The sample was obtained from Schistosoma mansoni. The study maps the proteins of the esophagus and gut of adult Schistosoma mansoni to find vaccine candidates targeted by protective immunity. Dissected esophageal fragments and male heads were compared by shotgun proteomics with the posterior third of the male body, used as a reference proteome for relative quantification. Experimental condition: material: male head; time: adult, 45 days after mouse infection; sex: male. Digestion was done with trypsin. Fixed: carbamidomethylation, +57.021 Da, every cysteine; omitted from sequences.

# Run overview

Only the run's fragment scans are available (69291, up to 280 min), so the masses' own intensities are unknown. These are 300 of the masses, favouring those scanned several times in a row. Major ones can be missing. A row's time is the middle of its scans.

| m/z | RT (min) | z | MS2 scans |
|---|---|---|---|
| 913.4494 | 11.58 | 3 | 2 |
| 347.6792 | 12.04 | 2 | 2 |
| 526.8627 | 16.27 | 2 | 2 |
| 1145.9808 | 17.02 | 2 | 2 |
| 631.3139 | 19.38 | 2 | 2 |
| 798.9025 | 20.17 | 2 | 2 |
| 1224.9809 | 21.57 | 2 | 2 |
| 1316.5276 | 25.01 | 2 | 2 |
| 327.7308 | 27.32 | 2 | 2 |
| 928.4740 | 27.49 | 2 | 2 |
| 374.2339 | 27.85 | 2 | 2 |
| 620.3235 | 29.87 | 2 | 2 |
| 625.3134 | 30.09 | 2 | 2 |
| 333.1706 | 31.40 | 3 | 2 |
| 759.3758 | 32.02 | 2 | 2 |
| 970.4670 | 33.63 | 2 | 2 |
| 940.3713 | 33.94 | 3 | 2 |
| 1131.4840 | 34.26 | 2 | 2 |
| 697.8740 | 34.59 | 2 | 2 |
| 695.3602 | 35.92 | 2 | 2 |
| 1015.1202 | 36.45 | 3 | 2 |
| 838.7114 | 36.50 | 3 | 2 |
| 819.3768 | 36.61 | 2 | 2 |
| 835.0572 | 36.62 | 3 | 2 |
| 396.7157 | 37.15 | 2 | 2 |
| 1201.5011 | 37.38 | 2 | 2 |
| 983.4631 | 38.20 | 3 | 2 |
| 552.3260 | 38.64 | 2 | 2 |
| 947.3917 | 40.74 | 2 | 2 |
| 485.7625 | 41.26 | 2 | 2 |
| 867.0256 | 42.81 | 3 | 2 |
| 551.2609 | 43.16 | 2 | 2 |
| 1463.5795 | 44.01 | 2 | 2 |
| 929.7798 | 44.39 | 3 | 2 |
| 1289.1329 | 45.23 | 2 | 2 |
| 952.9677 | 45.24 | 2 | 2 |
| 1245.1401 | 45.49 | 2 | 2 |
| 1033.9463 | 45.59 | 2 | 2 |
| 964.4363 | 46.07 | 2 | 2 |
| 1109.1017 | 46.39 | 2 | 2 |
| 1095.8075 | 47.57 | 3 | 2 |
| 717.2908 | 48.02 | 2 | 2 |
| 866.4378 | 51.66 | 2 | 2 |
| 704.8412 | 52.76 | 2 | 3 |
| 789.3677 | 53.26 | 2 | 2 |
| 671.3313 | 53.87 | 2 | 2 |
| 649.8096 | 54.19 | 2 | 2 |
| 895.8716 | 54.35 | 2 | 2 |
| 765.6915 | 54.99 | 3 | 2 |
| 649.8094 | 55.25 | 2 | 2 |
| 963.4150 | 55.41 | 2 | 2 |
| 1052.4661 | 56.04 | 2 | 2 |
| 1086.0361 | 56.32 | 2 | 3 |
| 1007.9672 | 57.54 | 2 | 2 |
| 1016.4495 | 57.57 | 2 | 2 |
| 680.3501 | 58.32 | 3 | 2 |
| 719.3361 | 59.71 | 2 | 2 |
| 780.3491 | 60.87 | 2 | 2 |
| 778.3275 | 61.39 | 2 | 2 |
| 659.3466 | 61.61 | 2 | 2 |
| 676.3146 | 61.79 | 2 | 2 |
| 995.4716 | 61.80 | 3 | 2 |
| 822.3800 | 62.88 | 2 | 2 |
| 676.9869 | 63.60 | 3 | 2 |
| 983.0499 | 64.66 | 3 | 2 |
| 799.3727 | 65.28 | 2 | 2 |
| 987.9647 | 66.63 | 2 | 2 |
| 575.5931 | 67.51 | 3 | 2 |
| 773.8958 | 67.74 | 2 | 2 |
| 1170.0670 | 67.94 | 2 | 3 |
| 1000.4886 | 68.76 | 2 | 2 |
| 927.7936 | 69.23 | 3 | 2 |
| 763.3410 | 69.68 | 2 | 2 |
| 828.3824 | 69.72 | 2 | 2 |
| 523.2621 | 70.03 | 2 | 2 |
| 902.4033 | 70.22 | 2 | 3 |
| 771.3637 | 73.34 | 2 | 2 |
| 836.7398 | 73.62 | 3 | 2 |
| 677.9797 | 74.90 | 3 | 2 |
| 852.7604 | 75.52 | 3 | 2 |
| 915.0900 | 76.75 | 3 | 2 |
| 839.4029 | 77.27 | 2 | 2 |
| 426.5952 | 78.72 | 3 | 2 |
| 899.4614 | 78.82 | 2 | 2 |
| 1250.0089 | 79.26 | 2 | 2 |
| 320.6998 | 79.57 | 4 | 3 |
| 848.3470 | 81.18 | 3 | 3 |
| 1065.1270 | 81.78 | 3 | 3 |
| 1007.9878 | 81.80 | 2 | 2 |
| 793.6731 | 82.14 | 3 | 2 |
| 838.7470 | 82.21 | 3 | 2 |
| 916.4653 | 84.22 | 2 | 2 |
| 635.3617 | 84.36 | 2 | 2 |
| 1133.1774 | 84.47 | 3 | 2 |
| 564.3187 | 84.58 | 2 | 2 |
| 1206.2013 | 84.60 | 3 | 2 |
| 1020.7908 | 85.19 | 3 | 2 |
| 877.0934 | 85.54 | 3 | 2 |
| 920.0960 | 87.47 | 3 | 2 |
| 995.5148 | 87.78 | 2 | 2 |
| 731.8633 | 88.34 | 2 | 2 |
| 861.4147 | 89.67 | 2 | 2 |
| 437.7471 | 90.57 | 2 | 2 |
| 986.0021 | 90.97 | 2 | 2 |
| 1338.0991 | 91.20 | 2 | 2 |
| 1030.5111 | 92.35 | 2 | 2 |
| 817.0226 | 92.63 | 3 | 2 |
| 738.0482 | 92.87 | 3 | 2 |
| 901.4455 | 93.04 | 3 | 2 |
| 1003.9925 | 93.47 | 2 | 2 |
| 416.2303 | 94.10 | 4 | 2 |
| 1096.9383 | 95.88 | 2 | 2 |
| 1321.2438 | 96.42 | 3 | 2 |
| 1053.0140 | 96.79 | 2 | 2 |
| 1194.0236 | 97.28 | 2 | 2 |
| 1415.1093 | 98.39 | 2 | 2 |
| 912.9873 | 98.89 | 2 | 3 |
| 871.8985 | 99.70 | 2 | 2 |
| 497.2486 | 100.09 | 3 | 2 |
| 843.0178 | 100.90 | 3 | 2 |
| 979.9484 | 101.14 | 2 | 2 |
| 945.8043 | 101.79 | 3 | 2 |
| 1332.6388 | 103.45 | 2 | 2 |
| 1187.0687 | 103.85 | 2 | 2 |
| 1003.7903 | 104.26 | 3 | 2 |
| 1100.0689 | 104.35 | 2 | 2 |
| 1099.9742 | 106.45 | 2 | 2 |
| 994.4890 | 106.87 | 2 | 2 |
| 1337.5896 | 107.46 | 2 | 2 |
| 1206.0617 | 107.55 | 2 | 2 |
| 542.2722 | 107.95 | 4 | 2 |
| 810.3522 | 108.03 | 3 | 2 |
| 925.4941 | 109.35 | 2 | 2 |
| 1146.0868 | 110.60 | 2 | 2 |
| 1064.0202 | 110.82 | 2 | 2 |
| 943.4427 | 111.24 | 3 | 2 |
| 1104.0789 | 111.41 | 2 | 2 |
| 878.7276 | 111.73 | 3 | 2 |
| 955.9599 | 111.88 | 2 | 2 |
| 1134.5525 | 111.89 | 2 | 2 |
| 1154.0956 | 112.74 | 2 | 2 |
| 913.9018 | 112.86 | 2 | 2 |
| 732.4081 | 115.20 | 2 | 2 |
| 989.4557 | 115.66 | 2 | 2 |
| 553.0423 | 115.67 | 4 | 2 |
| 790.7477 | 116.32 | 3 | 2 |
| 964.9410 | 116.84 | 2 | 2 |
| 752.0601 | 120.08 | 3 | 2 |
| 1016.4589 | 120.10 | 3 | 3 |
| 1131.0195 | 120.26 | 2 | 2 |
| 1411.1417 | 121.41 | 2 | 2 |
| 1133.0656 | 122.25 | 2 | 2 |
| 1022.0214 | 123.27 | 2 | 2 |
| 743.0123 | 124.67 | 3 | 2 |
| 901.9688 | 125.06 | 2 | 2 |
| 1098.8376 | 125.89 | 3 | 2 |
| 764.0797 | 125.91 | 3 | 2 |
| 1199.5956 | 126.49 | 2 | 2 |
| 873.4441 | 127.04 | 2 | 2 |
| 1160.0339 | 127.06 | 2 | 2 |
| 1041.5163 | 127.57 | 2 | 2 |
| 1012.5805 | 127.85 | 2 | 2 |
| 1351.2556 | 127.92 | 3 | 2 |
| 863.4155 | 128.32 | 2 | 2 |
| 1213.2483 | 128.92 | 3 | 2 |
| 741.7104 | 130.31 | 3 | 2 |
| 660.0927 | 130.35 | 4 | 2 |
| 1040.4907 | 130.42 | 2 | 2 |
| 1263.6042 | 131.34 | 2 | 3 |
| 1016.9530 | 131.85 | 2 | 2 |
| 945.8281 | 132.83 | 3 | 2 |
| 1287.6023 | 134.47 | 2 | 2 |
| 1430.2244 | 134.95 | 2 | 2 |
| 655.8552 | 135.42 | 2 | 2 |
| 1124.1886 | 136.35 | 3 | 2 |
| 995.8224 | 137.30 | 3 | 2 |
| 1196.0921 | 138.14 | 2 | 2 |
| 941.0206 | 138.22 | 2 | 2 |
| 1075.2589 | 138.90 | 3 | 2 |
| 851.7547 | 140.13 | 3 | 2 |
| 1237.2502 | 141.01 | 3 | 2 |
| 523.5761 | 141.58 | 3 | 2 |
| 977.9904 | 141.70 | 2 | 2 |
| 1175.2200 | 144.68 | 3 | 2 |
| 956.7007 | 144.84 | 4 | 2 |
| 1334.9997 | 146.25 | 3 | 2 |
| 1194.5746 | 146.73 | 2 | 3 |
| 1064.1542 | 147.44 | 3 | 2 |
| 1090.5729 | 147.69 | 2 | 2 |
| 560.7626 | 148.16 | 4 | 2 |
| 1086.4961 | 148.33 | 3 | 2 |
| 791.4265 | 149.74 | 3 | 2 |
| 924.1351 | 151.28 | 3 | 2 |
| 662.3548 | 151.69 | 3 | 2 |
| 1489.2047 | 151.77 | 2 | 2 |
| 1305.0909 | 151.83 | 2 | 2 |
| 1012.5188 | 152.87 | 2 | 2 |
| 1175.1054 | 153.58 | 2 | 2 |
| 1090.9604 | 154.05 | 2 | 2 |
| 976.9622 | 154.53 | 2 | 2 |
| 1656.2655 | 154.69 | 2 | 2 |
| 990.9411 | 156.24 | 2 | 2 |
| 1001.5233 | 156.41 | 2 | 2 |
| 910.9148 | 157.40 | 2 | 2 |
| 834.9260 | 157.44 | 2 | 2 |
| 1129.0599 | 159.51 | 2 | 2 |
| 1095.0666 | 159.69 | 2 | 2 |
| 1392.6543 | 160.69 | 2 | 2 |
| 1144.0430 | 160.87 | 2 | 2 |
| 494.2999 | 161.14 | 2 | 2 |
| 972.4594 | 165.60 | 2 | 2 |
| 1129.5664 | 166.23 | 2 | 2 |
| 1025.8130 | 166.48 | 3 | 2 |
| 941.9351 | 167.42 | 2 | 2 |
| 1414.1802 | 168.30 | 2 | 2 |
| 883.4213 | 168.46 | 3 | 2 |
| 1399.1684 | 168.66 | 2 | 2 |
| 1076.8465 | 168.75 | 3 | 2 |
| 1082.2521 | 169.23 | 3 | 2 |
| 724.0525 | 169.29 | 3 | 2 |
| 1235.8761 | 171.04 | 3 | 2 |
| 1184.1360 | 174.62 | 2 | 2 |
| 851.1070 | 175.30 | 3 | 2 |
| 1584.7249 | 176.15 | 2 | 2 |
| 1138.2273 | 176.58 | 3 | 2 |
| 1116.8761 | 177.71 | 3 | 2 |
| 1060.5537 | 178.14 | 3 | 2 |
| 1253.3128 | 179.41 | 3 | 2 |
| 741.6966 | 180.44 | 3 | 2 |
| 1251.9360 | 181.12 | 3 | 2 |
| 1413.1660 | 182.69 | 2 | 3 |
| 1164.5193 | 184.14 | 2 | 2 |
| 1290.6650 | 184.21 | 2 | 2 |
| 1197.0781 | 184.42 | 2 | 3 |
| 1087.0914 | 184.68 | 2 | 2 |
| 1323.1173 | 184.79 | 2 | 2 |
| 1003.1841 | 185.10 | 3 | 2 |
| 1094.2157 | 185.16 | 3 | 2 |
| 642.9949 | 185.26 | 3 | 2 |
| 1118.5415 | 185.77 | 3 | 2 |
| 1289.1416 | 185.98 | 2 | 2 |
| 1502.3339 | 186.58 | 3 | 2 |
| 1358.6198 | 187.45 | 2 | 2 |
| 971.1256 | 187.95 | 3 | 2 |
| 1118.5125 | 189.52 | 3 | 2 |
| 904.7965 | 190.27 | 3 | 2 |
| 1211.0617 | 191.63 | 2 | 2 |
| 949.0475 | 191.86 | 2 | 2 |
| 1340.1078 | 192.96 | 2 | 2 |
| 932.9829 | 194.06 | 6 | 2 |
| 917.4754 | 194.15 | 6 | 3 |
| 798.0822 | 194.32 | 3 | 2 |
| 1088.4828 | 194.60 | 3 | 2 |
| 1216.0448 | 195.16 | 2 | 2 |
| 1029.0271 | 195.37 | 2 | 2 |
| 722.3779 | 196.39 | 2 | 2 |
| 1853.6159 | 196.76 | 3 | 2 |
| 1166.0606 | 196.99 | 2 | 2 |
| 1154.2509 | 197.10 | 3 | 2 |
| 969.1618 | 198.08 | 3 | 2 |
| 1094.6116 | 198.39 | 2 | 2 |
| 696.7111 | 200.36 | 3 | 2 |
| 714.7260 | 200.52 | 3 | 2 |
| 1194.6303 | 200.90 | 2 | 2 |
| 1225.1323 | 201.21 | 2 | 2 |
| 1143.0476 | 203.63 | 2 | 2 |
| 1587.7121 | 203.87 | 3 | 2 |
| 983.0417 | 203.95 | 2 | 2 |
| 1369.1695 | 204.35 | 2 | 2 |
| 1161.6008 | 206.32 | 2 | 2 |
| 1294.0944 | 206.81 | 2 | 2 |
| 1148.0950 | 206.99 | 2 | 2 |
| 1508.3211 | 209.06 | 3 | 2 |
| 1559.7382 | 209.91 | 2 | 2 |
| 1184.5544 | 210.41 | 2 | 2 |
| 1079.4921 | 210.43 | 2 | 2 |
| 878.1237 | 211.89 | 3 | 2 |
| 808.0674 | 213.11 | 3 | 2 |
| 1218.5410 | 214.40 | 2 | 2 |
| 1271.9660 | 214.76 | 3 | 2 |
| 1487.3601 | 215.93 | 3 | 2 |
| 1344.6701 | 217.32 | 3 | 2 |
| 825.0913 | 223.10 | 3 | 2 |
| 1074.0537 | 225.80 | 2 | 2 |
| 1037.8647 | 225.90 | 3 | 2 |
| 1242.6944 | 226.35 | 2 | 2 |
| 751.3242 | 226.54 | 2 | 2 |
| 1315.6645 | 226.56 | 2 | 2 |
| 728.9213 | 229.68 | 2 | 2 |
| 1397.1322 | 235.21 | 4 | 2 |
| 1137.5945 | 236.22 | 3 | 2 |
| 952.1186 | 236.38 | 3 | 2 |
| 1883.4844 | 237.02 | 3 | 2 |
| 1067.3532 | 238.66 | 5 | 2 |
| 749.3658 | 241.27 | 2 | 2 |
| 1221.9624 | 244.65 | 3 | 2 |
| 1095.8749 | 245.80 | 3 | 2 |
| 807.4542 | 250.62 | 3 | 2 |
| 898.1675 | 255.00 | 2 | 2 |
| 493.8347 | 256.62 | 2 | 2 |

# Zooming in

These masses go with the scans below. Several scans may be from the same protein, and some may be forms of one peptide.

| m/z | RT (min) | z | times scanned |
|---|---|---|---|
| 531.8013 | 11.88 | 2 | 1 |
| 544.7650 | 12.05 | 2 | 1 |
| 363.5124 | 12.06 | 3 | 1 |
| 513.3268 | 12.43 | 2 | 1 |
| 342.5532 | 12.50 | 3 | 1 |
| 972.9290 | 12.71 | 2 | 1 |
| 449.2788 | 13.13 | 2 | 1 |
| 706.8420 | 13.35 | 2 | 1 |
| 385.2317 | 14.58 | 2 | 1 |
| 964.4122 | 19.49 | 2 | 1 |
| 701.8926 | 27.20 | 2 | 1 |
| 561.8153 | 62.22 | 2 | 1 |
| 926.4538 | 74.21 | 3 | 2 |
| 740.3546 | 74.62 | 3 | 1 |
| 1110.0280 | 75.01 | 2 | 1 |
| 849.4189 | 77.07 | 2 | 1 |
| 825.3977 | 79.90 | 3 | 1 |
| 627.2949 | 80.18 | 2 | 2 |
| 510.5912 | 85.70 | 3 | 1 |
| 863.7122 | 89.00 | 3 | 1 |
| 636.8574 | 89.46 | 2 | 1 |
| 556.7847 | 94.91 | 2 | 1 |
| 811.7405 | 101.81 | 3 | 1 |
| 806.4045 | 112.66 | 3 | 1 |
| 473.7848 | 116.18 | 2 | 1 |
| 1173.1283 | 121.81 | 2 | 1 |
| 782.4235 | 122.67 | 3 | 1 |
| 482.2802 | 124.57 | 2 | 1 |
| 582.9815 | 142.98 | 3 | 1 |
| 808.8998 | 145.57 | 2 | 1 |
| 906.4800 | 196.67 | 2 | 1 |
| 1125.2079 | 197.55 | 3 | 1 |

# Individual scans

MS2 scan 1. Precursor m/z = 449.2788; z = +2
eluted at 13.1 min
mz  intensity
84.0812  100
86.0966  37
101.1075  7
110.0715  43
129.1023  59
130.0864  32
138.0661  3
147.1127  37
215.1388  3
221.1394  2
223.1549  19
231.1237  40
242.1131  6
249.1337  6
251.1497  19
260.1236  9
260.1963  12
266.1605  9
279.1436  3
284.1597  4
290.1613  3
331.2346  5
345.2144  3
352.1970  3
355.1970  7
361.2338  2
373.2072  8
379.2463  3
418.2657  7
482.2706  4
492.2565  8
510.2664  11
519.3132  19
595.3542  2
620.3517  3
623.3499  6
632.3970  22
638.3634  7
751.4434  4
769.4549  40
Call: KHITSALK (confidence 99%)
Source protein: Tetraspanin (Q8ITD7)
Identified fragments:
- 84.0812: immonium K-NH3
- 86.0966: immonium L/I
- 101.1075: a1
- 110.0715: immonium H
- 129.1023: y1-H2O
- 130.0864: y1-NH3
- 147.1127: y1
- 215.1388: int. IT
- 223.1549: int. HI-CO
- 242.1131: int. TSA-H2O
- 249.1337: b2-NH3
- 251.1497: int. HI
- 260.1236: int. TSA
- 260.1963: y2
- 266.1605: b2
- 331.2346: y3
- 352.1970: int. HIT
- 361.2338: b3-H2O
- 373.2072: int. ITSA
- 379.2463: b3
- 418.2657: y4
- 519.3132: y5
- 620.3517: b6-H2O
- 632.3970: y6
- 638.3634: b6
- 751.4434: b7
- 769.4549: y7

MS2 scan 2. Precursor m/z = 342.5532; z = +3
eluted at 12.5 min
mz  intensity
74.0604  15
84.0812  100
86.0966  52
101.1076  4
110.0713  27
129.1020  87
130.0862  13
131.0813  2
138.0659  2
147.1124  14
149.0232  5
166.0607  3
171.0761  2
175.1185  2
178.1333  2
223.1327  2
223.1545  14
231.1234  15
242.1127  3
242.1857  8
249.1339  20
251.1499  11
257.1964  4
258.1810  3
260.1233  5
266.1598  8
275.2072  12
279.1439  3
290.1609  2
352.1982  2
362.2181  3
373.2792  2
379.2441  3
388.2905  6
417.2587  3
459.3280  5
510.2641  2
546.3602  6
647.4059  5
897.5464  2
Relative to scan 1, this peptide measures about 128.09 Da heavier. The peaks in common include scan 1's b2, b3 and y1. Shifted by that mass: scan 1's y2 to 388.2905 (y3 here), y3 to 459.3280 (y4 here), y4 to 546.3602 (y5 here), y5 to 647.4059 (y6 here), y7 to 897.5464 (y8 here).
Call: KHITSALKK (confidence 99%)
Source protein: Tetraspanin (Q8ITD7)
Identified fragments:
- 74.0604: y1++
- 84.0812: immonium K-NH3
- 86.0966: immonium L/I
- 101.1076: a1
- 110.0713: immonium H
- 129.1020: y1-H2O
- 130.0862: y1-NH3
- 147.1124: y1
- 223.1545: int. HI-CO
- 242.1127: int. TSA-H2O
- 242.1857: int. LK
- 249.1339: b2-NH3
- 251.1499: int. HI
- 257.1964: y2-H2O
- 258.1810: y2-NH3
- 260.1233: int. TSA
- 266.1598: b2
- 275.2072: y2
- 352.1982: int. HIT
- 362.2181: b3-NH3
- 379.2441: b3
- 388.2905: y3
- 459.3280: y4
- 546.3602: y5
- 647.4059: y6
- 897.5464: y8

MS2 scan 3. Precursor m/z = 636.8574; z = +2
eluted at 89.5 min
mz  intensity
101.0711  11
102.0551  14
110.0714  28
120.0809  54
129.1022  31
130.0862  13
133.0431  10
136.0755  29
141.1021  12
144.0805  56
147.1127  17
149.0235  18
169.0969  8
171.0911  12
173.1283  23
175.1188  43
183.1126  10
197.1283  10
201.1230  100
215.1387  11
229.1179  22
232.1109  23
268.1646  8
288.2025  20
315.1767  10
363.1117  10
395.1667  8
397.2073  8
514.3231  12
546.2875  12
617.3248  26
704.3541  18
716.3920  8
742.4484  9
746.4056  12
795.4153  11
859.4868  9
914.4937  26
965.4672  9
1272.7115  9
Call: LTAQITVLEER (confidence 90%)
Source protein: Putative rab (A0A3Q0KCU2)
Identified fragments:
- 101.0711: immonium Q
- 102.0551: immonium E
- 175.1188: y1
- 197.1283: b2-H2O
- 215.1387: b2
- 268.1646: b3-H2O
- 397.2073: b4-NH3
- 546.2875: y4
- 746.4056: y6
- 859.4868: y7
- 1272.7115: p

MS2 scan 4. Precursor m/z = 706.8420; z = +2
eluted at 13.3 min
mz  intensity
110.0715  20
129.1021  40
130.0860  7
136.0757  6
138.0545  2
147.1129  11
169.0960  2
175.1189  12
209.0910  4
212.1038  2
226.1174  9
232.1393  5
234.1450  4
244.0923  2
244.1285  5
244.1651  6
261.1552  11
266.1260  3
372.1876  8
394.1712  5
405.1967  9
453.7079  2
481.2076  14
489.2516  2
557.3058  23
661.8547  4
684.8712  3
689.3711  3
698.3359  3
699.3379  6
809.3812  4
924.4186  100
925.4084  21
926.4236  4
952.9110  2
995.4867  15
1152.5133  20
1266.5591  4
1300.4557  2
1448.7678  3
Call: RVVSN(+0.98)HDDVENK (confidence 80%)
Source protein: DH domain-containing protein (A0A3Q0KQR6), if the peptide is right
Identified fragments:
- 110.0715: immonium H
- 129.1021: y1-H2O
- 130.0860: y1-NH3
- 147.1129: y1
- 244.0923: int. EN
- 244.1285: y2-NH3
- 261.1552: y2
- 372.1876: y3-H2O
- 405.1967: b7++
- 453.7079: b8-H2O++
- 557.3058: b5
- 698.3359: p-NH3++
- 809.3812: b7
- 924.4186: b8
- 1152.5133: b10
- 1266.5591: b11

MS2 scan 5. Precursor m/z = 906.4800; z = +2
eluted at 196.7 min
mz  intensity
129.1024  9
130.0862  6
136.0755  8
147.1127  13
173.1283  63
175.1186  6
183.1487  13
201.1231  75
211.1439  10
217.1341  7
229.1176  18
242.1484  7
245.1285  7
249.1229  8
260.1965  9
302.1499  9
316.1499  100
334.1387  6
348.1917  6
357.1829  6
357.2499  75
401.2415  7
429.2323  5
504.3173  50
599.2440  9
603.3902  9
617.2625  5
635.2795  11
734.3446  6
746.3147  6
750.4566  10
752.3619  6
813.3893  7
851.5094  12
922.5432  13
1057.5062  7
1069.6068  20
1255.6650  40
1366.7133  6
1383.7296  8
Call: SLDLQGEFATFVFPLK (confidence 99%)
Source protein: DH domain-containing protein (A0A3Q0KQR6)
Identified fragments:
- 129.1024: y1-H2O
- 130.0862: y1-NH3
- 147.1127: y1
- 173.1283: a2
- 183.1487: int. PL-CO
- 201.1231: b2
- 211.1439: int. PL
- 217.1341: int. FP-CO
- 229.1176: int. LD
- 242.1484: int. LQ
- 245.1285: int. FP
- 249.1229: int. TF
- 260.1965: y2
- 316.1499: b3
- 334.1387: int. GEF
- 348.1917: int. TFV
- 357.2499: y3
- 401.2415: a4
- 429.2323: b4
- 504.3173: y4
- 603.3902: y5
- 750.4566: y6
- 851.5094: y7
- 922.5432: y8
- 1069.6068: y9
- 1255.6650: y11
- 1366.7133: y12-NH3
- 1383.7296: y12

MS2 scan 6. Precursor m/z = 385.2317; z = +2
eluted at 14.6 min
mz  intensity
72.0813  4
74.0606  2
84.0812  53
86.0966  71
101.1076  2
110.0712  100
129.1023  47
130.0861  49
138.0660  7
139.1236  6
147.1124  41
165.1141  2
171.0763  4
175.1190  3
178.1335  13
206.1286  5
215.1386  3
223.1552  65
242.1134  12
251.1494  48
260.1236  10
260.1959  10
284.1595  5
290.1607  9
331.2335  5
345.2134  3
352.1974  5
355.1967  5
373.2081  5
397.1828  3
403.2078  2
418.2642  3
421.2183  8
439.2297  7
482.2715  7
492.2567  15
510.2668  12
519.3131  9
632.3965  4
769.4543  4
Relative to scan 1, this peptide measures about 128.09 Da lighter. Recurring here: that scan's y1, y2, y3, y4, y5 and y6. Shifted by that mass: scan 1's b3 to 251.1494 (b2 here), b6 to 510.2668 (b5 here).
Call: HITSALK (confidence 99%)
Source protein: Tetraspanin (Q8ITD7)
Identified fragments:
- 74.0606: immonium T
- 84.0812: immonium K-NH3
- 86.0966: immonium L/I
- 101.1076: immonium K
- 110.0712: immonium H
- 129.1023: y1-H2O
- 130.0861: y1-NH3
- 147.1124: y1
- 215.1386: int. IT
- 223.1552: a2
- 242.1134: int. TSA-H2O
- 251.1494: b2
- 260.1236: int. TSA
- 260.1959: y2
- 331.2335: y3
- 352.1974: b3
- 373.2081: int. ITSA
- 418.2642: y4
- 421.2183: b4-H2O
- 439.2297: b4
- 482.2715: a5
- 492.2567: b5-H2O
- 510.2668: b5
- 519.3131: y5
- 632.3965: y6
- 769.4543: p

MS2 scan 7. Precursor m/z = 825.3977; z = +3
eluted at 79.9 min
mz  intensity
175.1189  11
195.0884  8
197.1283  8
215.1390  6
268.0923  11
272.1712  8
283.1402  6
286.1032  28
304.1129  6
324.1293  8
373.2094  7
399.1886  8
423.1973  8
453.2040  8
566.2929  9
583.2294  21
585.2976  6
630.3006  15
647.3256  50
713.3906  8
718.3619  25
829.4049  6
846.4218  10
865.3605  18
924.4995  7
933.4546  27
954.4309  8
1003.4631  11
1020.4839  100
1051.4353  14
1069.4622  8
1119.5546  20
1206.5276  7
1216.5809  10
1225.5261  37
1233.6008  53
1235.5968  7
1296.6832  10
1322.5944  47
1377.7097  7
Call: unknown
Some peaks fit a peptide that may have been co-isolated: DSTINVSSQAPFNNR [z=2] - y1 175.1189, b3 304.1129, y5 647.3256, y6 718.3619, y7 846.4218, y8 933.4546, b10 1003.4631, y9 1020.4839, y10 1119.5546, y11 1233.6008

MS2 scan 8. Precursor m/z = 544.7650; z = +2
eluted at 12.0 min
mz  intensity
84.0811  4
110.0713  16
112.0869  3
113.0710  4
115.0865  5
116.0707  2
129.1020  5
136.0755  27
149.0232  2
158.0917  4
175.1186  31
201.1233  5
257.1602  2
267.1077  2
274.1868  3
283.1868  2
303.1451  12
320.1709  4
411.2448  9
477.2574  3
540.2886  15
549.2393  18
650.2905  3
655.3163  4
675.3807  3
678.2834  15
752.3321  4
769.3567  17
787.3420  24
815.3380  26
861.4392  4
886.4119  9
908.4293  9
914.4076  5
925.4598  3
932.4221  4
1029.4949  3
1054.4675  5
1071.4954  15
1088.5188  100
Call: YRNDEHVR (confidence 99%)
Source protein: Tetraspanin (Q8ITD7)
Identified fragments:
- 110.0713: immonium H
- 112.0869: immonium R-NH3
- 136.0755: immonium Y
- 158.0917: y1-NH3
- 175.1186: y1
- 257.1602: y2-NH3
- 267.1077: int. EH
- 274.1868: y2
- 303.1451: b2-NH3
- 320.1709: b2
- 411.2448: y3
- 540.2886: y4
- 549.2393: b4
- 650.2905: a5
- 655.3163: y5
- 678.2834: b5
- 752.3321: y6-NH3
- 769.3567: y6
- 787.3420: a6
- 815.3380: b6
- 886.4119: a7
- 908.4293: y7-NH3
- 914.4076: b7
- 925.4598: y7
- 1088.5188: p

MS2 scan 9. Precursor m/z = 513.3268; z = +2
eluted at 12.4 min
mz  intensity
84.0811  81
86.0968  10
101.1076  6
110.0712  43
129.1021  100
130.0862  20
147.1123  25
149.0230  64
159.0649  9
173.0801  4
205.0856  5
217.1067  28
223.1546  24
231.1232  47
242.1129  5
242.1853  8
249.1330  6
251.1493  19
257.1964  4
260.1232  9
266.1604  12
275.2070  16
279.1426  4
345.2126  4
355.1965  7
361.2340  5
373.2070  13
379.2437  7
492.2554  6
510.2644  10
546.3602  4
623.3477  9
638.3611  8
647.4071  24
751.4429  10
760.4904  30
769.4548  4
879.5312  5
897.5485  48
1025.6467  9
Same neutral mass as scan 2, at another charge and at about the same time. Shared peaks include scan 2's b2, b3, y1, y2, y5, y6 and y8.
Call: KHITSALKK (confidence 99%)
Source protein: Tetraspanin (Q8ITD7)
Identified fragments:
- 84.0811: immonium K-NH3
- 86.0968: immonium L/I
- 101.1076: a1
- 110.0712: immonium H
- 129.1021: y1-H2O
- 130.0862: y1-NH3
- 147.1123: y1
- 242.1129: int. TSA-H2O
- 249.1330: b2-NH3
- 257.1964: y2-H2O
- 260.1232: int. TSA
- 266.1604: b2
- 275.2070: y2
- 361.2340: b3-H2O
- 373.2070: int. ITSA
- 379.2437: b3
- 546.3602: y5
- 638.3611: b6
- 647.4071: y6
- 751.4429: b7
- 760.4904: y7
- 879.5312: b8
- 897.5485: y8
- 1025.6467: p

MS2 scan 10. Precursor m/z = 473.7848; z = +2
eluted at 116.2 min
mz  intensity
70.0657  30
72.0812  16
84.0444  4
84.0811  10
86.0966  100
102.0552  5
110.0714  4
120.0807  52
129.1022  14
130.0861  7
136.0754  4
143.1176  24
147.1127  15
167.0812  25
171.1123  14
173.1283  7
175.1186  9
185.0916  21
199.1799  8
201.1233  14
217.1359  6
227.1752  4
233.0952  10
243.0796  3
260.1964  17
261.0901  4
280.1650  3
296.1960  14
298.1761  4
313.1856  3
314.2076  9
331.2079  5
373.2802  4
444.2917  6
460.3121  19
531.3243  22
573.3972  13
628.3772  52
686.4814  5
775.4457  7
Call: EMIISLLK (confidence 99%)
Source protein: DH domain-containing protein (A0A3Q0KQR6)
Identified fragments:
- 84.0444: immonium E-H2O
- 84.0811: immonium K-NH3
- 86.0966: immonium L/I
- 102.0552: a1
- 129.1022: y1-H2O
- 130.0861: y1-NH3
- 147.1127: y1
- 233.0952: a2
- 243.0796: b2-H2O
- 260.1964: y2
- 261.0901: b2
- 296.1960: int. IIS-H2O
- 314.2076: int. IIS
- 373.2802: y3
- 460.3121: y4
- 573.3972: y5
- 686.4814: y6

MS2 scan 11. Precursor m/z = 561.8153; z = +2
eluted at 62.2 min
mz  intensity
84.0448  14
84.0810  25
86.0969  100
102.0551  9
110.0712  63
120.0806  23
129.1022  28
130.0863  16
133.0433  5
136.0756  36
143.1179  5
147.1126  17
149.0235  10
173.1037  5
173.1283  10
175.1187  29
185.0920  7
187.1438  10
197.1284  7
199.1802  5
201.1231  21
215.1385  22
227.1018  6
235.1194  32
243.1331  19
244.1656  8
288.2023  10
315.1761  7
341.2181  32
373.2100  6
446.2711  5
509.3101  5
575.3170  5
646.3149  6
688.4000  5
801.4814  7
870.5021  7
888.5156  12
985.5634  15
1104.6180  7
Call: HPSLLEIASR (confidence 99%)
Source protein: Putative rab (A0A3Q0KCU2)
Identified fragments:
- 84.0448: immonium E-H2O
- 86.0969: immonium L/I
- 102.0551: immonium E
- 110.0712: immonium H
- 173.1283: int. SL-CO
- 175.1187: y1
- 185.0920: int. PS
- 201.1231: int. SL
- 215.1385: int. LE-CO
- 235.1194: b2
- 243.1331: int. LE
- 315.1761: y3-H2O
- 446.2711: y4
- 575.3170: y5
- 688.4000: y6
- 801.4814: y7
- 870.5021: y8-H2O
- 888.5156: y8
- 985.5634: y9

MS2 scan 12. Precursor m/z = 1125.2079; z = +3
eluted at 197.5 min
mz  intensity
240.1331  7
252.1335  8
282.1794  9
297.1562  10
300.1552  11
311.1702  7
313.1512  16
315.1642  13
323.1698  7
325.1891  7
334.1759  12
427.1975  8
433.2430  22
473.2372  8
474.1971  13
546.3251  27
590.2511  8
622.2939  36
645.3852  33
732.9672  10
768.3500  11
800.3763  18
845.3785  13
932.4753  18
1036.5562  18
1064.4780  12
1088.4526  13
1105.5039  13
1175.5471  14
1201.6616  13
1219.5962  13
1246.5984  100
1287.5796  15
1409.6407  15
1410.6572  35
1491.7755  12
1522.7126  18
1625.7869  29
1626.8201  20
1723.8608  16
Call: YGIIDNWNEISIVCAPNTNYEYVVLNTAK (confidence 90%)
Source protein: DH domain-containing protein (A0A3Q0KQR6)
Identified fragments:
- 313.1512: int. PNT
- 334.1759: b3
- 433.2430: y4
- 546.3251: y5
- 645.3852: y6
- 845.3785: b7-NH3
- 1036.5562: y9
- 1088.4526: b9-NH3
- 1105.5039: b9
- 1287.5796: b11-H2O
- 1625.7869: y14

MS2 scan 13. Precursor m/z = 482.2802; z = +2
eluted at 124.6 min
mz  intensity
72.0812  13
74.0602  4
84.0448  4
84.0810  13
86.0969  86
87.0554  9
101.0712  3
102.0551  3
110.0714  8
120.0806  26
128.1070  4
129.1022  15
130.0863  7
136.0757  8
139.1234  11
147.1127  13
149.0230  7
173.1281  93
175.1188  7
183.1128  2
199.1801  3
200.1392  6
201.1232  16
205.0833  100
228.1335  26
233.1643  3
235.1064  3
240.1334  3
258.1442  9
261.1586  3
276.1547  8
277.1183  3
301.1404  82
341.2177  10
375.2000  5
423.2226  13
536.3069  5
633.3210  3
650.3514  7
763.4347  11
Call: SLLNLFEK (confidence 99%)
Source protein: DH domain-containing protein (A0A3Q0KQR6)
Identified fragments:
- 84.0448: immonium E-H2O
- 84.0810: immonium K-NH3
- 86.0969: immonium L/I
- 87.0554: immonium N
- 102.0551: immonium E
- 120.0806: immonium F
- 129.1022: y1-H2O
- 130.0863: y1-NH3
- 147.1127: y1
- 173.1281: a2
- 183.1128: b2-H2O
- 200.1392: int. LN-CO
- 201.1232: b2
- 228.1335: int. LN
- 233.1643: int. LF-CO
- 258.1442: y2-H2O
- 261.1586: int. LF
- 276.1547: y2
- 277.1183: int. FE
- 341.2177: int. LLN
- 375.2000: int. NLF
- 423.2226: y3
- 536.3069: y4
- 633.3210: y5-NH3
- 650.3514: y5
- 763.4347: y6

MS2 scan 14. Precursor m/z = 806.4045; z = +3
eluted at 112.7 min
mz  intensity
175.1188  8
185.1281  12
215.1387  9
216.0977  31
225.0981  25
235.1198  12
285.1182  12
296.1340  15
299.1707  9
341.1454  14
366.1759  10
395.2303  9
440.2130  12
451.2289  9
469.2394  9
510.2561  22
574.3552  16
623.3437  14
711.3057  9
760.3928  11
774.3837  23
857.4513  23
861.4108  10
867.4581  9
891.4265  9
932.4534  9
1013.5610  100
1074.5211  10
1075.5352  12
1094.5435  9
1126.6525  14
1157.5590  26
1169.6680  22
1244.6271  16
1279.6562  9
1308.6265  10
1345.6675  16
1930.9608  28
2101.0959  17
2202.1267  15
Call: TNTGITIIRDETMNPHIDTFK (confidence 90%)
Source protein: DH domain-containing protein (A0A3Q0KQR6)
Identified fragments:
- 216.0977: b2
- 366.1759: int. HID
- 395.2303: y3
- 469.2394: b5-H2O
- 510.2561: y4
- 623.3437: y5
- 760.3928: y6
- 857.4513: y7
- 1930.9608: y16
- 2101.0959: y18
- 2202.1267: y19
Apparently also in the isolation window: ALNSTLPNEVSLNIK [z=2] - b2 185.1281, b3 299.1707, y5 574.3552, y9 1013.5610, y10 1126.6525

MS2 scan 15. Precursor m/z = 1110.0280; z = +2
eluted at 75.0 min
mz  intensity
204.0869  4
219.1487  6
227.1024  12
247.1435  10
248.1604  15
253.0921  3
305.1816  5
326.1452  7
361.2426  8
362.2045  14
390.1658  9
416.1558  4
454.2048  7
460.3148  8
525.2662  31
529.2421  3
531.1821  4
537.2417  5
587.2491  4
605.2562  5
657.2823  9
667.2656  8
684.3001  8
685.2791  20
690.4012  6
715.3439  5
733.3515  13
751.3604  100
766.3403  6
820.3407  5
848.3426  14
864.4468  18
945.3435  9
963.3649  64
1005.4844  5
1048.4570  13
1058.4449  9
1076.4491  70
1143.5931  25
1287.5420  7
Call: TTTEDHYDIPNNQTEVLTK (confidence 99%)
Source protein: DH domain-containing protein (A0A3Q0KQR6)
Identified fragments:
- 248.1604: y2
- 253.0921: int. DH
- 326.1452: int. PNN
- 361.2426: y3
- 416.1558: int. DHY
- 454.2048: int. PNNQ
- 460.3148: y4
- 529.2421: int. HYDI
- 531.1821: int. DHYD
- 587.2491: b10++
- 657.2823: a6
- 667.2656: b6-H2O
- 685.2791: b6
- 690.4012: y6
- 820.3407: a7
- 848.3426: b7
- 945.3435: b8-H2O
- 963.3649: b8
- 1048.4570: a9
- 1058.4449: b9-H2O
- 1076.4491: b9
- 1143.5931: y10
- 1287.5420: b11

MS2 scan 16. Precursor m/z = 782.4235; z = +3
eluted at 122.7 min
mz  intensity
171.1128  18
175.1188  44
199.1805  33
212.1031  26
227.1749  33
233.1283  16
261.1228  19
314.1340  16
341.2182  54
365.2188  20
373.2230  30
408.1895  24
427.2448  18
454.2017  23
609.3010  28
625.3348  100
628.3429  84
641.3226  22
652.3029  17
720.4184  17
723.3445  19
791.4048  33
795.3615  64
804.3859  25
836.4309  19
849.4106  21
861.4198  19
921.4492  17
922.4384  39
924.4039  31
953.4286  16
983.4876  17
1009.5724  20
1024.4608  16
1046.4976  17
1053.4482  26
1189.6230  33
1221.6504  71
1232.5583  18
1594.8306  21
Call: LAPNNQIGSTKPDSLALPYFAK (confidence 60%)
Source protein: DH domain-containing protein (A0A3Q0KQR6), if the peptide is right
Identified fragments:
- 365.2188: y3
- 408.1895: int. PYF
- 454.2017: int. PNNQ
- 625.3348: y5
- 791.4048: b8-NH3
- 1009.5724: y9
- 1221.6504: b12
Apparently also in the isolation window: AFVHWYVGEGM(+15.99)EEGEFSEAR [z=3] - y1 175.1188, y5 609.3010, b5 641.3226, y7 795.3615, b6 804.3859, y8 924.4039, y9 1053.4482

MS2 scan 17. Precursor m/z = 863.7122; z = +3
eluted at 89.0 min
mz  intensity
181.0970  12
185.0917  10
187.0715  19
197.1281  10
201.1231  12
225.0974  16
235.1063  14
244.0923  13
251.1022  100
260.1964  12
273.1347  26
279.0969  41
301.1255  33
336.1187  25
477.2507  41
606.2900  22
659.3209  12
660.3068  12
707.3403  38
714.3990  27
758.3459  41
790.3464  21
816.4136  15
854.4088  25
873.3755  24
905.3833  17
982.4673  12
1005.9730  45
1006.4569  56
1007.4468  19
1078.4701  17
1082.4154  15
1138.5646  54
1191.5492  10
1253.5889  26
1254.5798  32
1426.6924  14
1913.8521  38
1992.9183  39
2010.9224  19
Call: DYGENPPTSCSKDGVQFTEGCIK (confidence 99%)
Source protein: Tetraspanin (Q8ITD7)
Identified fragments:
- 187.0715: int. GE
- 244.0923: int. EN
- 251.1022: a2
- 260.1964: y2
- 279.0969: b2
- 336.1187: b3
- 477.2507: y4
- 606.2900: y5
- 707.3403: y6
- 854.4088: y7
- 982.4673: y8
- 1005.9730: y18++
- 1138.5646: y10
- 1253.5889: y11
- 1913.8521: y17
- 1992.9183: y18-H2O
- 2010.9224: y18

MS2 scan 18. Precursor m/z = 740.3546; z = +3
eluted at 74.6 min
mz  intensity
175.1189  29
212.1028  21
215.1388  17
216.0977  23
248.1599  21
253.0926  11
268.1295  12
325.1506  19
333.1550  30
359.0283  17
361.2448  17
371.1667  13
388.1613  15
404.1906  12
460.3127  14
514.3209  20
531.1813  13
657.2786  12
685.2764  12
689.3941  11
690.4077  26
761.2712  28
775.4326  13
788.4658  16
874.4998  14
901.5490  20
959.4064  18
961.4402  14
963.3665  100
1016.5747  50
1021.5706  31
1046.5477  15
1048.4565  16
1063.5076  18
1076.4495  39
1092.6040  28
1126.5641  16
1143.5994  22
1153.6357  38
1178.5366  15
The same neutral mass as scan 15, at another charge and at about the same time. Shared peaks include scan 15's b6, b8, b9, y2, y3, y4, y6 and y10.
Call: TTTEDHYDIPNNQTEVLTK (confidence 90%)
Source protein: DH domain-containing protein (A0A3Q0KQR6)
Identified fragments:
- 248.1599: y2
- 361.2448: y3
- 460.3127: y4
- 531.1813: int. DHYD
- 657.2786: a6
- 685.2764: b6
- 690.4077: y6
- 963.3665: b8
- 1046.5477: y9
- 1048.4565: a9
- 1076.4495: b9
- 1126.5641: y10-NH3
- 1143.5994: y10

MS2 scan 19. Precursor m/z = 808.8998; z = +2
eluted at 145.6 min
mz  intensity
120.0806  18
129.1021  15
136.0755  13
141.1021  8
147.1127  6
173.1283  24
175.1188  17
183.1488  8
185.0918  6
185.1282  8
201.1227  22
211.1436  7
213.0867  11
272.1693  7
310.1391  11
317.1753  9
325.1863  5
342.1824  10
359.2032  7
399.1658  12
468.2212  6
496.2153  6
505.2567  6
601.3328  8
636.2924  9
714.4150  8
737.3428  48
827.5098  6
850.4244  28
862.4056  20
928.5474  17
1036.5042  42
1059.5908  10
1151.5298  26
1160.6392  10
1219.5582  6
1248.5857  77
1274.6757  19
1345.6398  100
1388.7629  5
Call: SIAPPDWITMCVAR (confidence 99%)
Source protein: DH domain-containing protein (A0A3Q0KQR6)
Identified fragments:
- 173.1283: a2
- 175.1188: y1
- 185.0918: int. PD-CO
- 185.1282: int. IA
- 201.1227: b2
- 213.0867: int. PD
- 310.1391: int. PPD
- 399.1658: int. PDW
- 496.2153: int. PPDW
- 505.2567: y4
- 636.2924: y5
- 737.3428: y6
- 850.4244: y7
- 1036.5042: y8
- 1151.5298: y9
- 1248.5857: y10
- 1345.6398: y11
Apparently also in the isolation window: MPLNTMTLIIESPR [z=2] - y2 272.1693, b3 342.1824, y3 359.2032, y5 601.3328, y6 714.4150, y8 928.5474, y9 1059.5908, y10 1160.6392, y11 1274.6757

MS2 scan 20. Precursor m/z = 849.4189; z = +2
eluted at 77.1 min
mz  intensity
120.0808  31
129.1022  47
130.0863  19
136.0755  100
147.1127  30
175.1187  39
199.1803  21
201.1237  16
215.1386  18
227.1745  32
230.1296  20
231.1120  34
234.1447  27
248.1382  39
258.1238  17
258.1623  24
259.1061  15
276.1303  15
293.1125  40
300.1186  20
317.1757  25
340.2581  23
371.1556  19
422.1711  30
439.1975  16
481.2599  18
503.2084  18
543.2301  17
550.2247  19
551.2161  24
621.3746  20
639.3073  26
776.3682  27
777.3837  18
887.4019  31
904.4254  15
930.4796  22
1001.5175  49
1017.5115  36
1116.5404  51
Call: QFYEIIQHNYQSK (confidence 99%)
Source protein: DH domain-containing protein (A0A3Q0KQR6)
Identified fragments:
- 120.0808: immonium F
- 129.1022: y1-H2O
- 130.0863: y1-NH3
- 136.0755: immonium Y
- 147.1127: y1
- 199.1803: int. II-CO
- 227.1745: int. II
- 234.1447: y2
- 248.1382: a2
- 258.1238: b2-H2O
- 259.1061: b2-NH3
- 293.1125: int. YE
- 422.1711: b3-NH3
- 439.1975: b3
- 543.2301: int. QHNY
- 550.2247: b4-H2O
- 551.2161: b4-NH3
- 639.3073: y5
- 776.3682: y6
- 777.3837: b6-NH3
- 887.4019: y7-NH3
- 904.4254: y7
- 1017.5115: y8

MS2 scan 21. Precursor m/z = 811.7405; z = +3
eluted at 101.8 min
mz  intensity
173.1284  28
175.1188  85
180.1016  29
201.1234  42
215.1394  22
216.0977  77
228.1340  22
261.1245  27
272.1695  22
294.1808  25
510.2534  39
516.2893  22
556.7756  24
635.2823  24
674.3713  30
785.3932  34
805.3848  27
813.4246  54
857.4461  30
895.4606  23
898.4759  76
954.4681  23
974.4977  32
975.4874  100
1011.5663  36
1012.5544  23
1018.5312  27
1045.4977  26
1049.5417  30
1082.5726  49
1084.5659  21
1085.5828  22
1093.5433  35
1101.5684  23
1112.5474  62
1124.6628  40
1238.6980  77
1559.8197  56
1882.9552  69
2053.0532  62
Compared with scan 14, the neutral mass is about 16.01 Da heavier. Shared peaks include that scan's b2, y4 and y7.
Call: TNTGITIIRDETM(+15.99)NPHIDTFK (confidence 90%)
Source protein: DH domain-containing protein (A0A3Q0KQR6)
Identified fragments:
- 216.0977: b2
- 294.1808: y2
- 510.2534: y4
- 857.4461: y7
- 954.4681: y8-NH3
- 1085.5828: b10
- 1882.9552: y16-CH4SO
- 2053.0532: y18-CH4SO

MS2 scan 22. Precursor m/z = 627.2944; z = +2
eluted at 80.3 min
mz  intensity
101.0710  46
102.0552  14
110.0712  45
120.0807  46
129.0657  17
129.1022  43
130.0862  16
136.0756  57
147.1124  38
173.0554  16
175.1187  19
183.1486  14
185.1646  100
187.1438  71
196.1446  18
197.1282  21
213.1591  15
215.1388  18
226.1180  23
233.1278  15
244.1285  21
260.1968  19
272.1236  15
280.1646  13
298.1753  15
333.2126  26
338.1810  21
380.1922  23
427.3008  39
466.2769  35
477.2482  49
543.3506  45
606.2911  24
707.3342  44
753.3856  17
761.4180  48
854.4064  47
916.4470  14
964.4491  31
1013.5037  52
Compared with scan 17, the neutral mass is about 1335.54 Da lighter. The peaks in common include that scan's y2, y4, y5, y6 and y7.
Call: DGVQFTEGCIK (confidence 99%)
Source protein: Tetraspanin (Q8ITD7)
Identified fragments:
- 101.0710: immonium Q
- 102.0552: immonium E
- 120.0807: immonium F
- 129.1022: y1-H2O
- 130.0862: y1-NH3
- 147.1124: y1
- 173.0554: b2
- 244.1285: a3
- 260.1968: y2
- 272.1236: b3
- 477.2482: y4
- 606.2911: y5
- 707.3342: y6
- 854.4064: y7
- 964.4491: y8-H2O

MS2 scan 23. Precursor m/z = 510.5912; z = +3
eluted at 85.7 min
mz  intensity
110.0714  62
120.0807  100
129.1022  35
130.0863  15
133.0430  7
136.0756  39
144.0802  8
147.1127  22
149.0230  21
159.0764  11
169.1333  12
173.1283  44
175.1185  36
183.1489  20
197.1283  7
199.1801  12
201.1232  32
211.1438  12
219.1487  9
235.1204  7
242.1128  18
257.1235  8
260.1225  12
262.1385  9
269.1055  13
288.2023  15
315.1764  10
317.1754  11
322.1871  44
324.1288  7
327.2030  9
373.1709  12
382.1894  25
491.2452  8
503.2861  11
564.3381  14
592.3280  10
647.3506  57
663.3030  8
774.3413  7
Call: IMHPLFQCLQDK (confidence 99%)
Source protein: DH domain-containing protein (A0A3Q0KQR6)
Identified fragments:
- 110.0714: immonium H
- 120.0807: immonium F
- 129.1022: y1-H2O
- 130.0863: y1-NH3
- 133.0430: immonium C(cam)
- 147.1127: y1
- 262.1385: y2
- 373.1709: y3-NH3
- 382.1894: b3
- 503.2861: y4
- 592.3280: b5
- 663.3030: y5
- 774.3413: y6-NH3

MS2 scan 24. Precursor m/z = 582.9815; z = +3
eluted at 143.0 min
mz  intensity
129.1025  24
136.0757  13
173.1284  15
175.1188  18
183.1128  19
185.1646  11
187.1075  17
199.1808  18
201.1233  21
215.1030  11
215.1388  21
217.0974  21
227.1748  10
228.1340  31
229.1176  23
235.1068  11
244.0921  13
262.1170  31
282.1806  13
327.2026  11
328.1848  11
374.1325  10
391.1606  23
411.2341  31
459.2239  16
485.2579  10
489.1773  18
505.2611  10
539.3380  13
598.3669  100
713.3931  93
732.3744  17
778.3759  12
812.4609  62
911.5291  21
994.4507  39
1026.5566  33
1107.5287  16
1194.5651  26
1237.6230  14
Call: LNVLLSLSECLDKDK (confidence 99%)
Source protein: DH domain-containing protein (A0A3Q0KQR6)
Identified fragments:
- 129.1025: y1-H2O
- 187.1075: y3-NH3++
- 228.1340: b2
- 327.2026: b3
- 505.2611: y4
- 778.3759: y6
- 994.4507: y8
- 1107.5287: y9
- 1194.5651: y10

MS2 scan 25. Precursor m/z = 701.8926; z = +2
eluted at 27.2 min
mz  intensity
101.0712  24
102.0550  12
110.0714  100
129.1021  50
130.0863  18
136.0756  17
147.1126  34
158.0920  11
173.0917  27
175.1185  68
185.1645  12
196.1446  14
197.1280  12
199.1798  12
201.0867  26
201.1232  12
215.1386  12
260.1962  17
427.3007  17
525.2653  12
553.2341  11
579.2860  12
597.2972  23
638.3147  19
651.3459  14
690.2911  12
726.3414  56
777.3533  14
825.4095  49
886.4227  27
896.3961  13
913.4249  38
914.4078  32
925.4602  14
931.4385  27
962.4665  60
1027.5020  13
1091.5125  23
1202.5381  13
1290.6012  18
Call: QIHTAQDHIVIK (confidence 90%)
Source protein: DH domain-containing protein (A0A3Q0KQR6)
Identified fragments:
- 101.0712: a1
- 110.0714: immonium H
- 129.1021: y1-H2O
- 130.0863: y1-NH3
- 147.1126: y1
- 260.1962: y2
- 777.3533: b7-NH3
- 913.4249: b8-H2O
- 914.4078: b8-NH3
- 931.4385: b8
- 1027.5020: b9-NH3
Apparently also in the isolation window: IAQEHVEATSYR [z=2] - y1 175.1185, b5 579.2860, y5 597.2972, y6 726.3414, y7 825.4095, y8 962.4665, y9 1091.5125, y11 1290.6012

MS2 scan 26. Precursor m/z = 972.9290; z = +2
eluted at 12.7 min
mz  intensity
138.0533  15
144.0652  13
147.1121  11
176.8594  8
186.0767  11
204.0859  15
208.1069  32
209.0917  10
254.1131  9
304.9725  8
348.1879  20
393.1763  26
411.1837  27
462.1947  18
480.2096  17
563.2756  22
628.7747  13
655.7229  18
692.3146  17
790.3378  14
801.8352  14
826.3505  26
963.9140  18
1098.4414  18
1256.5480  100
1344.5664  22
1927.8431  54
Call: QPTTSSSPTDNHESQNSK (confidence 90%)
Source protein: DH domain-containing protein (A0A3Q0KQR6)
Identified fragments:
- 147.1121: y1
- 208.1069: b2-H2O
- 209.0917: b2-NH3
- 348.1879: y3
- 411.1837: b4-NH3
- 563.2756: y5
- 628.7747: y11++
- 692.3146: y6
- 790.3378: b15-H2O++
- 963.9140: p-H2O++
- 1256.5480: y11

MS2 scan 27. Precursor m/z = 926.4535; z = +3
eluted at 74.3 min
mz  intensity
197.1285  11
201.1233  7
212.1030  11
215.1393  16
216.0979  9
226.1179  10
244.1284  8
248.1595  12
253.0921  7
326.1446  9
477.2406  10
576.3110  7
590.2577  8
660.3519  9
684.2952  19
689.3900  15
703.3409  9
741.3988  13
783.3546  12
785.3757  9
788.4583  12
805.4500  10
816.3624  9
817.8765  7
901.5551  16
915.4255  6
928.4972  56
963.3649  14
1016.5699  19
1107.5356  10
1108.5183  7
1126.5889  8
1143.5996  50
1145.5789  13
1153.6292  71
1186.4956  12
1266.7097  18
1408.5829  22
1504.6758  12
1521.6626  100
Compared with scan 18, the neutral mass is about 558.30 Da heavier. Shared peaks include scan 18's y2 and y10. Moved by the same mass: scan 18's b8 to 1521.6626 (b13 here).
Call: ITTDKTTTEDHYDIPNNQTEVLTK (confidence 60%)
Source protein: DH domain-containing protein (A0A3Q0KQR6), if the peptide is right
Identified fragments:
- 197.1285: b2-H2O
- 215.1393: b2
- 248.1595: y2
- 326.1446: int. PNN
- 660.3519: b6
- 684.2952: int. PNNQTE
- 817.8765: b14++
- 1143.5996: y10
- 1521.6626: b13

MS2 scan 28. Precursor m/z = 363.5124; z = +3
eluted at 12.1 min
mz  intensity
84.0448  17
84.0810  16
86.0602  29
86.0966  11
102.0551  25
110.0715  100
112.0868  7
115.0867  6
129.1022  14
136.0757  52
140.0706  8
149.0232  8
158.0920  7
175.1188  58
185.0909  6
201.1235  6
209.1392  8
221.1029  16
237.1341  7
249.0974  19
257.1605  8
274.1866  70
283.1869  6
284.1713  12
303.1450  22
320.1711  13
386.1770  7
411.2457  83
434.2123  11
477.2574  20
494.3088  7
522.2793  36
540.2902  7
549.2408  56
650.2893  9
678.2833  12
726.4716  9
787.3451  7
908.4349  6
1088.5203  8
The same neutral mass as scan 8, at another charge and at about the same time. The peaks in common include scan 8's b2, b4, b5, y1, y2, y3 and y4.
Call: YRNDEHVR (confidence 99%)
Source protein: Tetraspanin (Q8ITD7)
Identified fragments:
- 84.0448: immonium E-H2O
- 102.0551: immonium E
- 110.0715: immonium H
- 112.0868: immonium R-NH3
- 136.0757: immonium Y
- 158.0920: y1-NH3
- 175.1188: y1
- 209.1392: int. HV-CO
- 237.1341: int. HV
- 257.1605: y2-NH3
- 274.1866: y2
- 303.1450: b2-NH3
- 320.1711: b2
- 386.1770: int. RND
- 411.2457: y3
- 434.2123: b3
- 522.2793: y4-H2O
- 540.2902: y4
- 549.2408: b4
- 650.2893: a5
- 678.2833: b5
- 908.4349: y7-NH3
- 1088.5203: p

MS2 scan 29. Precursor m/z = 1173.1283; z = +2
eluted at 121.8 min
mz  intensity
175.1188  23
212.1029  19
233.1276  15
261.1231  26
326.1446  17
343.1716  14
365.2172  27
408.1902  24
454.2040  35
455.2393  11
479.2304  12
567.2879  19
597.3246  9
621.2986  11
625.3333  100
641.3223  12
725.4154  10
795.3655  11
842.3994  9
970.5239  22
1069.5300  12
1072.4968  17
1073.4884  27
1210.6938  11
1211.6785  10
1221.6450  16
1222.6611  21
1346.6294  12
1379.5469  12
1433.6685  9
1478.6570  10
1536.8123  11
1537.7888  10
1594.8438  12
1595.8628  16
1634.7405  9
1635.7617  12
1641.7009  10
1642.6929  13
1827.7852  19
Call: LAPNNQIGSTKPDSLALPYFAK (confidence 60%)
Source protein: DH domain-containing protein (A0A3Q0KQR6), if the peptide is right
Identified fragments:
- 326.1446: int. PNN
- 365.2172: y3
- 408.1902: int. PYF
- 454.2040: int. PNNQ
- 479.2304: int. PYFA
- 567.2879: int. PNNQI
- 597.3246: int. PDSLAL
- 621.2986: b6-NH3
- 625.3333: y5
- 1221.6450: b12
- 1594.8438: y15

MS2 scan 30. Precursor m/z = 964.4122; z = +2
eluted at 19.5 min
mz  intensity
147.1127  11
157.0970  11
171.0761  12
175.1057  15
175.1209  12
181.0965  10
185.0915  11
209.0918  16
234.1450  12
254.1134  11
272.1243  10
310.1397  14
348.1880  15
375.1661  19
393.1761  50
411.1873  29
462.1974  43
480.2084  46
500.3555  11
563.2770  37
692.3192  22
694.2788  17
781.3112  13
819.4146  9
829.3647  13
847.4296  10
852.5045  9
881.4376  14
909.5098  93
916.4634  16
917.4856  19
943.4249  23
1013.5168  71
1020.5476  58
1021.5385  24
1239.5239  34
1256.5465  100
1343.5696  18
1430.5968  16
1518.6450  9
Relative to scan 26, the neutral mass is about 17.03 Da lighter. Recurring here: that scan's y1, y3, y5, y6 and y11.
Call: (-17.03)-QPTTSSSPTDNHESQNSK (confidence 99%)
Source protein: DH domain-containing protein (A0A3Q0KQR6)
Identified fragments:
- 147.1127: y1
- 157.0970: int. SP-CO
- 181.0965: a2
- 185.0915: int. SP
- 209.0918: b2
- 234.1450: y2
- 254.1134: int. SSP-H2O
- 272.1243: int. SSP
- 310.1397: b3
- 348.1880: y3
- 393.1761: b4-H2O
- 411.1873: b4
- 480.2084: b5-H2O
- 563.2770: y5
- 692.3192: y6
- 694.2788: int. PTDNHE
- 943.4249: y8
- 1239.5239: y11-NH3
- 1256.5465: y11
- 1343.5696: y12
- 1430.5968: y13

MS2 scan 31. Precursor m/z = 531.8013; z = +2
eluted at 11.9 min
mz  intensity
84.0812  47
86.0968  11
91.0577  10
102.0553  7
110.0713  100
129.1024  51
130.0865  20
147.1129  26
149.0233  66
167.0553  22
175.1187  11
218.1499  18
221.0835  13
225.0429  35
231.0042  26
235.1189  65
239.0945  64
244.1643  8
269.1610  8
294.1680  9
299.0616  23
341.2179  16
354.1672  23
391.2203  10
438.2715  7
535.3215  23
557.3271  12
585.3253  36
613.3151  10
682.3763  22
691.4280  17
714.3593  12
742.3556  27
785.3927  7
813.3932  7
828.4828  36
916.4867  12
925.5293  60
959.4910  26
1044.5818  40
Call: HPHRPPPPK (confidence 99%)
Source protein: DH domain-containing protein (A0A3Q0KQR6)
Identified fragments:
- 84.0812: immonium K-NH3
- 110.0713: immonium H
- 129.1024: y1-H2O
- 130.0865: y1-NH3
- 147.1129: y1
- 235.1189: b2
- 244.1643: y2
- 341.2179: y3
- 354.1672: b3-H2O
- 391.2203: int. PHR
- 438.2715: y4
- 535.3215: y5
- 585.3253: int. PHRPP
- 682.3763: int. PHRPPP
- 691.4280: y6
- 828.4828: y7
- 916.4867: b8
- 925.5293: y8

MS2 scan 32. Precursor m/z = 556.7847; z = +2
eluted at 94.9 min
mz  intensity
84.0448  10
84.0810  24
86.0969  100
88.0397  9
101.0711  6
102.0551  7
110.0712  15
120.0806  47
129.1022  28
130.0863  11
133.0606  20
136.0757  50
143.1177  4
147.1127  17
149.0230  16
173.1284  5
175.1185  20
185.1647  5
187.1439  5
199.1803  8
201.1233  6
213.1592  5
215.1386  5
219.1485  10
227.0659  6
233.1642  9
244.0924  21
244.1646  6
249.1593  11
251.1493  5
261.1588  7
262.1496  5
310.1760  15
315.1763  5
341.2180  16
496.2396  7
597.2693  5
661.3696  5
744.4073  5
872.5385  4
Call: DQLFIADYK (confidence 99%)
Source protein: DH domain-containing protein (A0A3Q0KQR6)
Identified fragments:
- 84.0448: immonium Q-NH3
- 84.0810: immonium K-NH3
- 86.0969: immonium L/I
- 88.0397: a1
- 101.0711: immonium Q
- 120.0806: immonium F
- 129.1022: y1-H2O
- 130.0863: y1-NH3
- 136.0757: immonium Y
- 147.1127: y1
- 227.0659: b2-NH3
- 233.1642: int. LF-CO
- 244.0924: b2
- 261.1588: int. LF
- 310.1760: y2
- 496.2396: y4

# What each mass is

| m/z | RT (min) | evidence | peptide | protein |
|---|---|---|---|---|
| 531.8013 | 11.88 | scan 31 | HPHRPPPPK | DH domain-containing protein (A0A3Q0KQR6) |
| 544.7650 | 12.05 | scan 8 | YRNDEHVR | Tetraspanin (Q8ITD7) |
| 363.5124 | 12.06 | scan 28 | YRNDEHVR | Tetraspanin (Q8ITD7) |
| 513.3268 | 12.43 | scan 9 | KHITSALKK | Tetraspanin (Q8ITD7) |
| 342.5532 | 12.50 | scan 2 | KHITSALKK | Tetraspanin (Q8ITD7) |
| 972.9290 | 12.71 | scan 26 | QPTTSSSPTDNHESQNSK | DH domain-containing protein (A0A3Q0KQR6) |
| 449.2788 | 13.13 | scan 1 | KHITSALK | Tetraspanin (Q8ITD7) |
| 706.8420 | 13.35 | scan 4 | RVVSN(+0.98)HDDVENK (uncertain) | DH domain-containing protein (A0A3Q0KQR6), if the peptide is right |
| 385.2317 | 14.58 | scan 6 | HITSALK | Tetraspanin (Q8ITD7) |
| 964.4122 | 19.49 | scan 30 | (-17.03)-QPTTSSSPTDNHESQNSK | DH domain-containing protein (A0A3Q0KQR6) |
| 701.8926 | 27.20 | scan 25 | QIHTAQDHIVIK | DH domain-containing protein (A0A3Q0KQR6) |
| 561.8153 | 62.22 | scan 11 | HPSLLEIASR | Putative rab (A0A3Q0KCU2) |
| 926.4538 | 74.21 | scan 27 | ITTDKTTTEDHYDIPNNQTEVLTK (uncertain) | DH domain-containing protein (A0A3Q0KQR6), if the peptide is right |
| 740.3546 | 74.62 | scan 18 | TTTEDHYDIPNNQTEVLTK | DH domain-containing protein (A0A3Q0KQR6) |
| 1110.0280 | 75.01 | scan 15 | TTTEDHYDIPNNQTEVLTK | DH domain-containing protein (A0A3Q0KQR6) |
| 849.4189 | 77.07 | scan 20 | QFYEIIQHNYQSK | DH domain-containing protein (A0A3Q0KQR6) |
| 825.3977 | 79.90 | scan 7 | not assigned | - |
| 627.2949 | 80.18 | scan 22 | DGVQFTEGCIK | Tetraspanin (Q8ITD7) |
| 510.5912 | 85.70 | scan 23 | IMHPLFQCLQDK | DH domain-containing protein (A0A3Q0KQR6) |
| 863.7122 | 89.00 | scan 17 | DYGENPPTSCSKDGVQFTEGCIK | Tetraspanin (Q8ITD7) |
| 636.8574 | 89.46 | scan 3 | LTAQITVLEER | Putative rab (A0A3Q0KCU2) |
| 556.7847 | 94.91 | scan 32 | DQLFIADYK | DH domain-containing protein (A0A3Q0KQR6) |
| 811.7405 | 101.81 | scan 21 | TNTGITIIRDETM(+15.99)NPHIDTFK | DH domain-containing protein (A0A3Q0KQR6) |
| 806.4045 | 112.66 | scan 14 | TNTGITIIRDETMNPHIDTFK | DH domain-containing protein (A0A3Q0KQR6) |
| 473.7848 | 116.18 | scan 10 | EMIISLLK | DH domain-containing protein (A0A3Q0KQR6) |
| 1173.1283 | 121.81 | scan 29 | LAPNNQIGSTKPDSLALPYFAK (uncertain) | DH domain-containing protein (A0A3Q0KQR6), if the peptide is right |
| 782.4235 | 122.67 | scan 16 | LAPNNQIGSTKPDSLALPYFAK (uncertain) | DH domain-containing protein (A0A3Q0KQR6), if the peptide is right |
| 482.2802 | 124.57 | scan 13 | SLLNLFEK | DH domain-containing protein (A0A3Q0KQR6) |
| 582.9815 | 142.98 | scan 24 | LNVLLSLSECLDKDK | DH domain-containing protein (A0A3Q0KQR6) |
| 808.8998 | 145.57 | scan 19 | SIAPPDWITMCVAR | DH domain-containing protein (A0A3Q0KQR6) |
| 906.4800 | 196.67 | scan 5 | SLDLQGEFATFVFPLK | DH domain-containing protein (A0A3Q0KQR6) |
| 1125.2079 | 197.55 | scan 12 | YGIIDNWNEISIVCAPNTNYEYVVLNTAK | DH domain-containing protein (A0A3Q0KQR6) |

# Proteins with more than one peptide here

- Scans 1, 2, 6, 8, 9, 17, 22 and 28: 6 peptides of Tetraspanin (Q8ITD7). These scans cover residues 113-121, 126-133 and 153-175 of its 239 residues.
- Scans 3 and 11: 2 peptides of Putative rab (A0A3Q0KCU2). These scans cover residues 242-252 and 493-502 of its 506 residues.
- Scans 5, 10, 12, 13, 14, 15, 18, 19, 20, 21, 23, 24, 25, 26, 30, 31 and 32: 14 peptides of DH domain-containing protein (A0A3Q0KQR6). These scans cover residues 38-56, 98-118, 214-222, 734-745, 821-829, 903-932, 950-965, 975-1003, 1066-1073, 1109-1123 and 1196-1230 of its 1239 residues. Scans 4, 16, 27 and 29 may belong here too.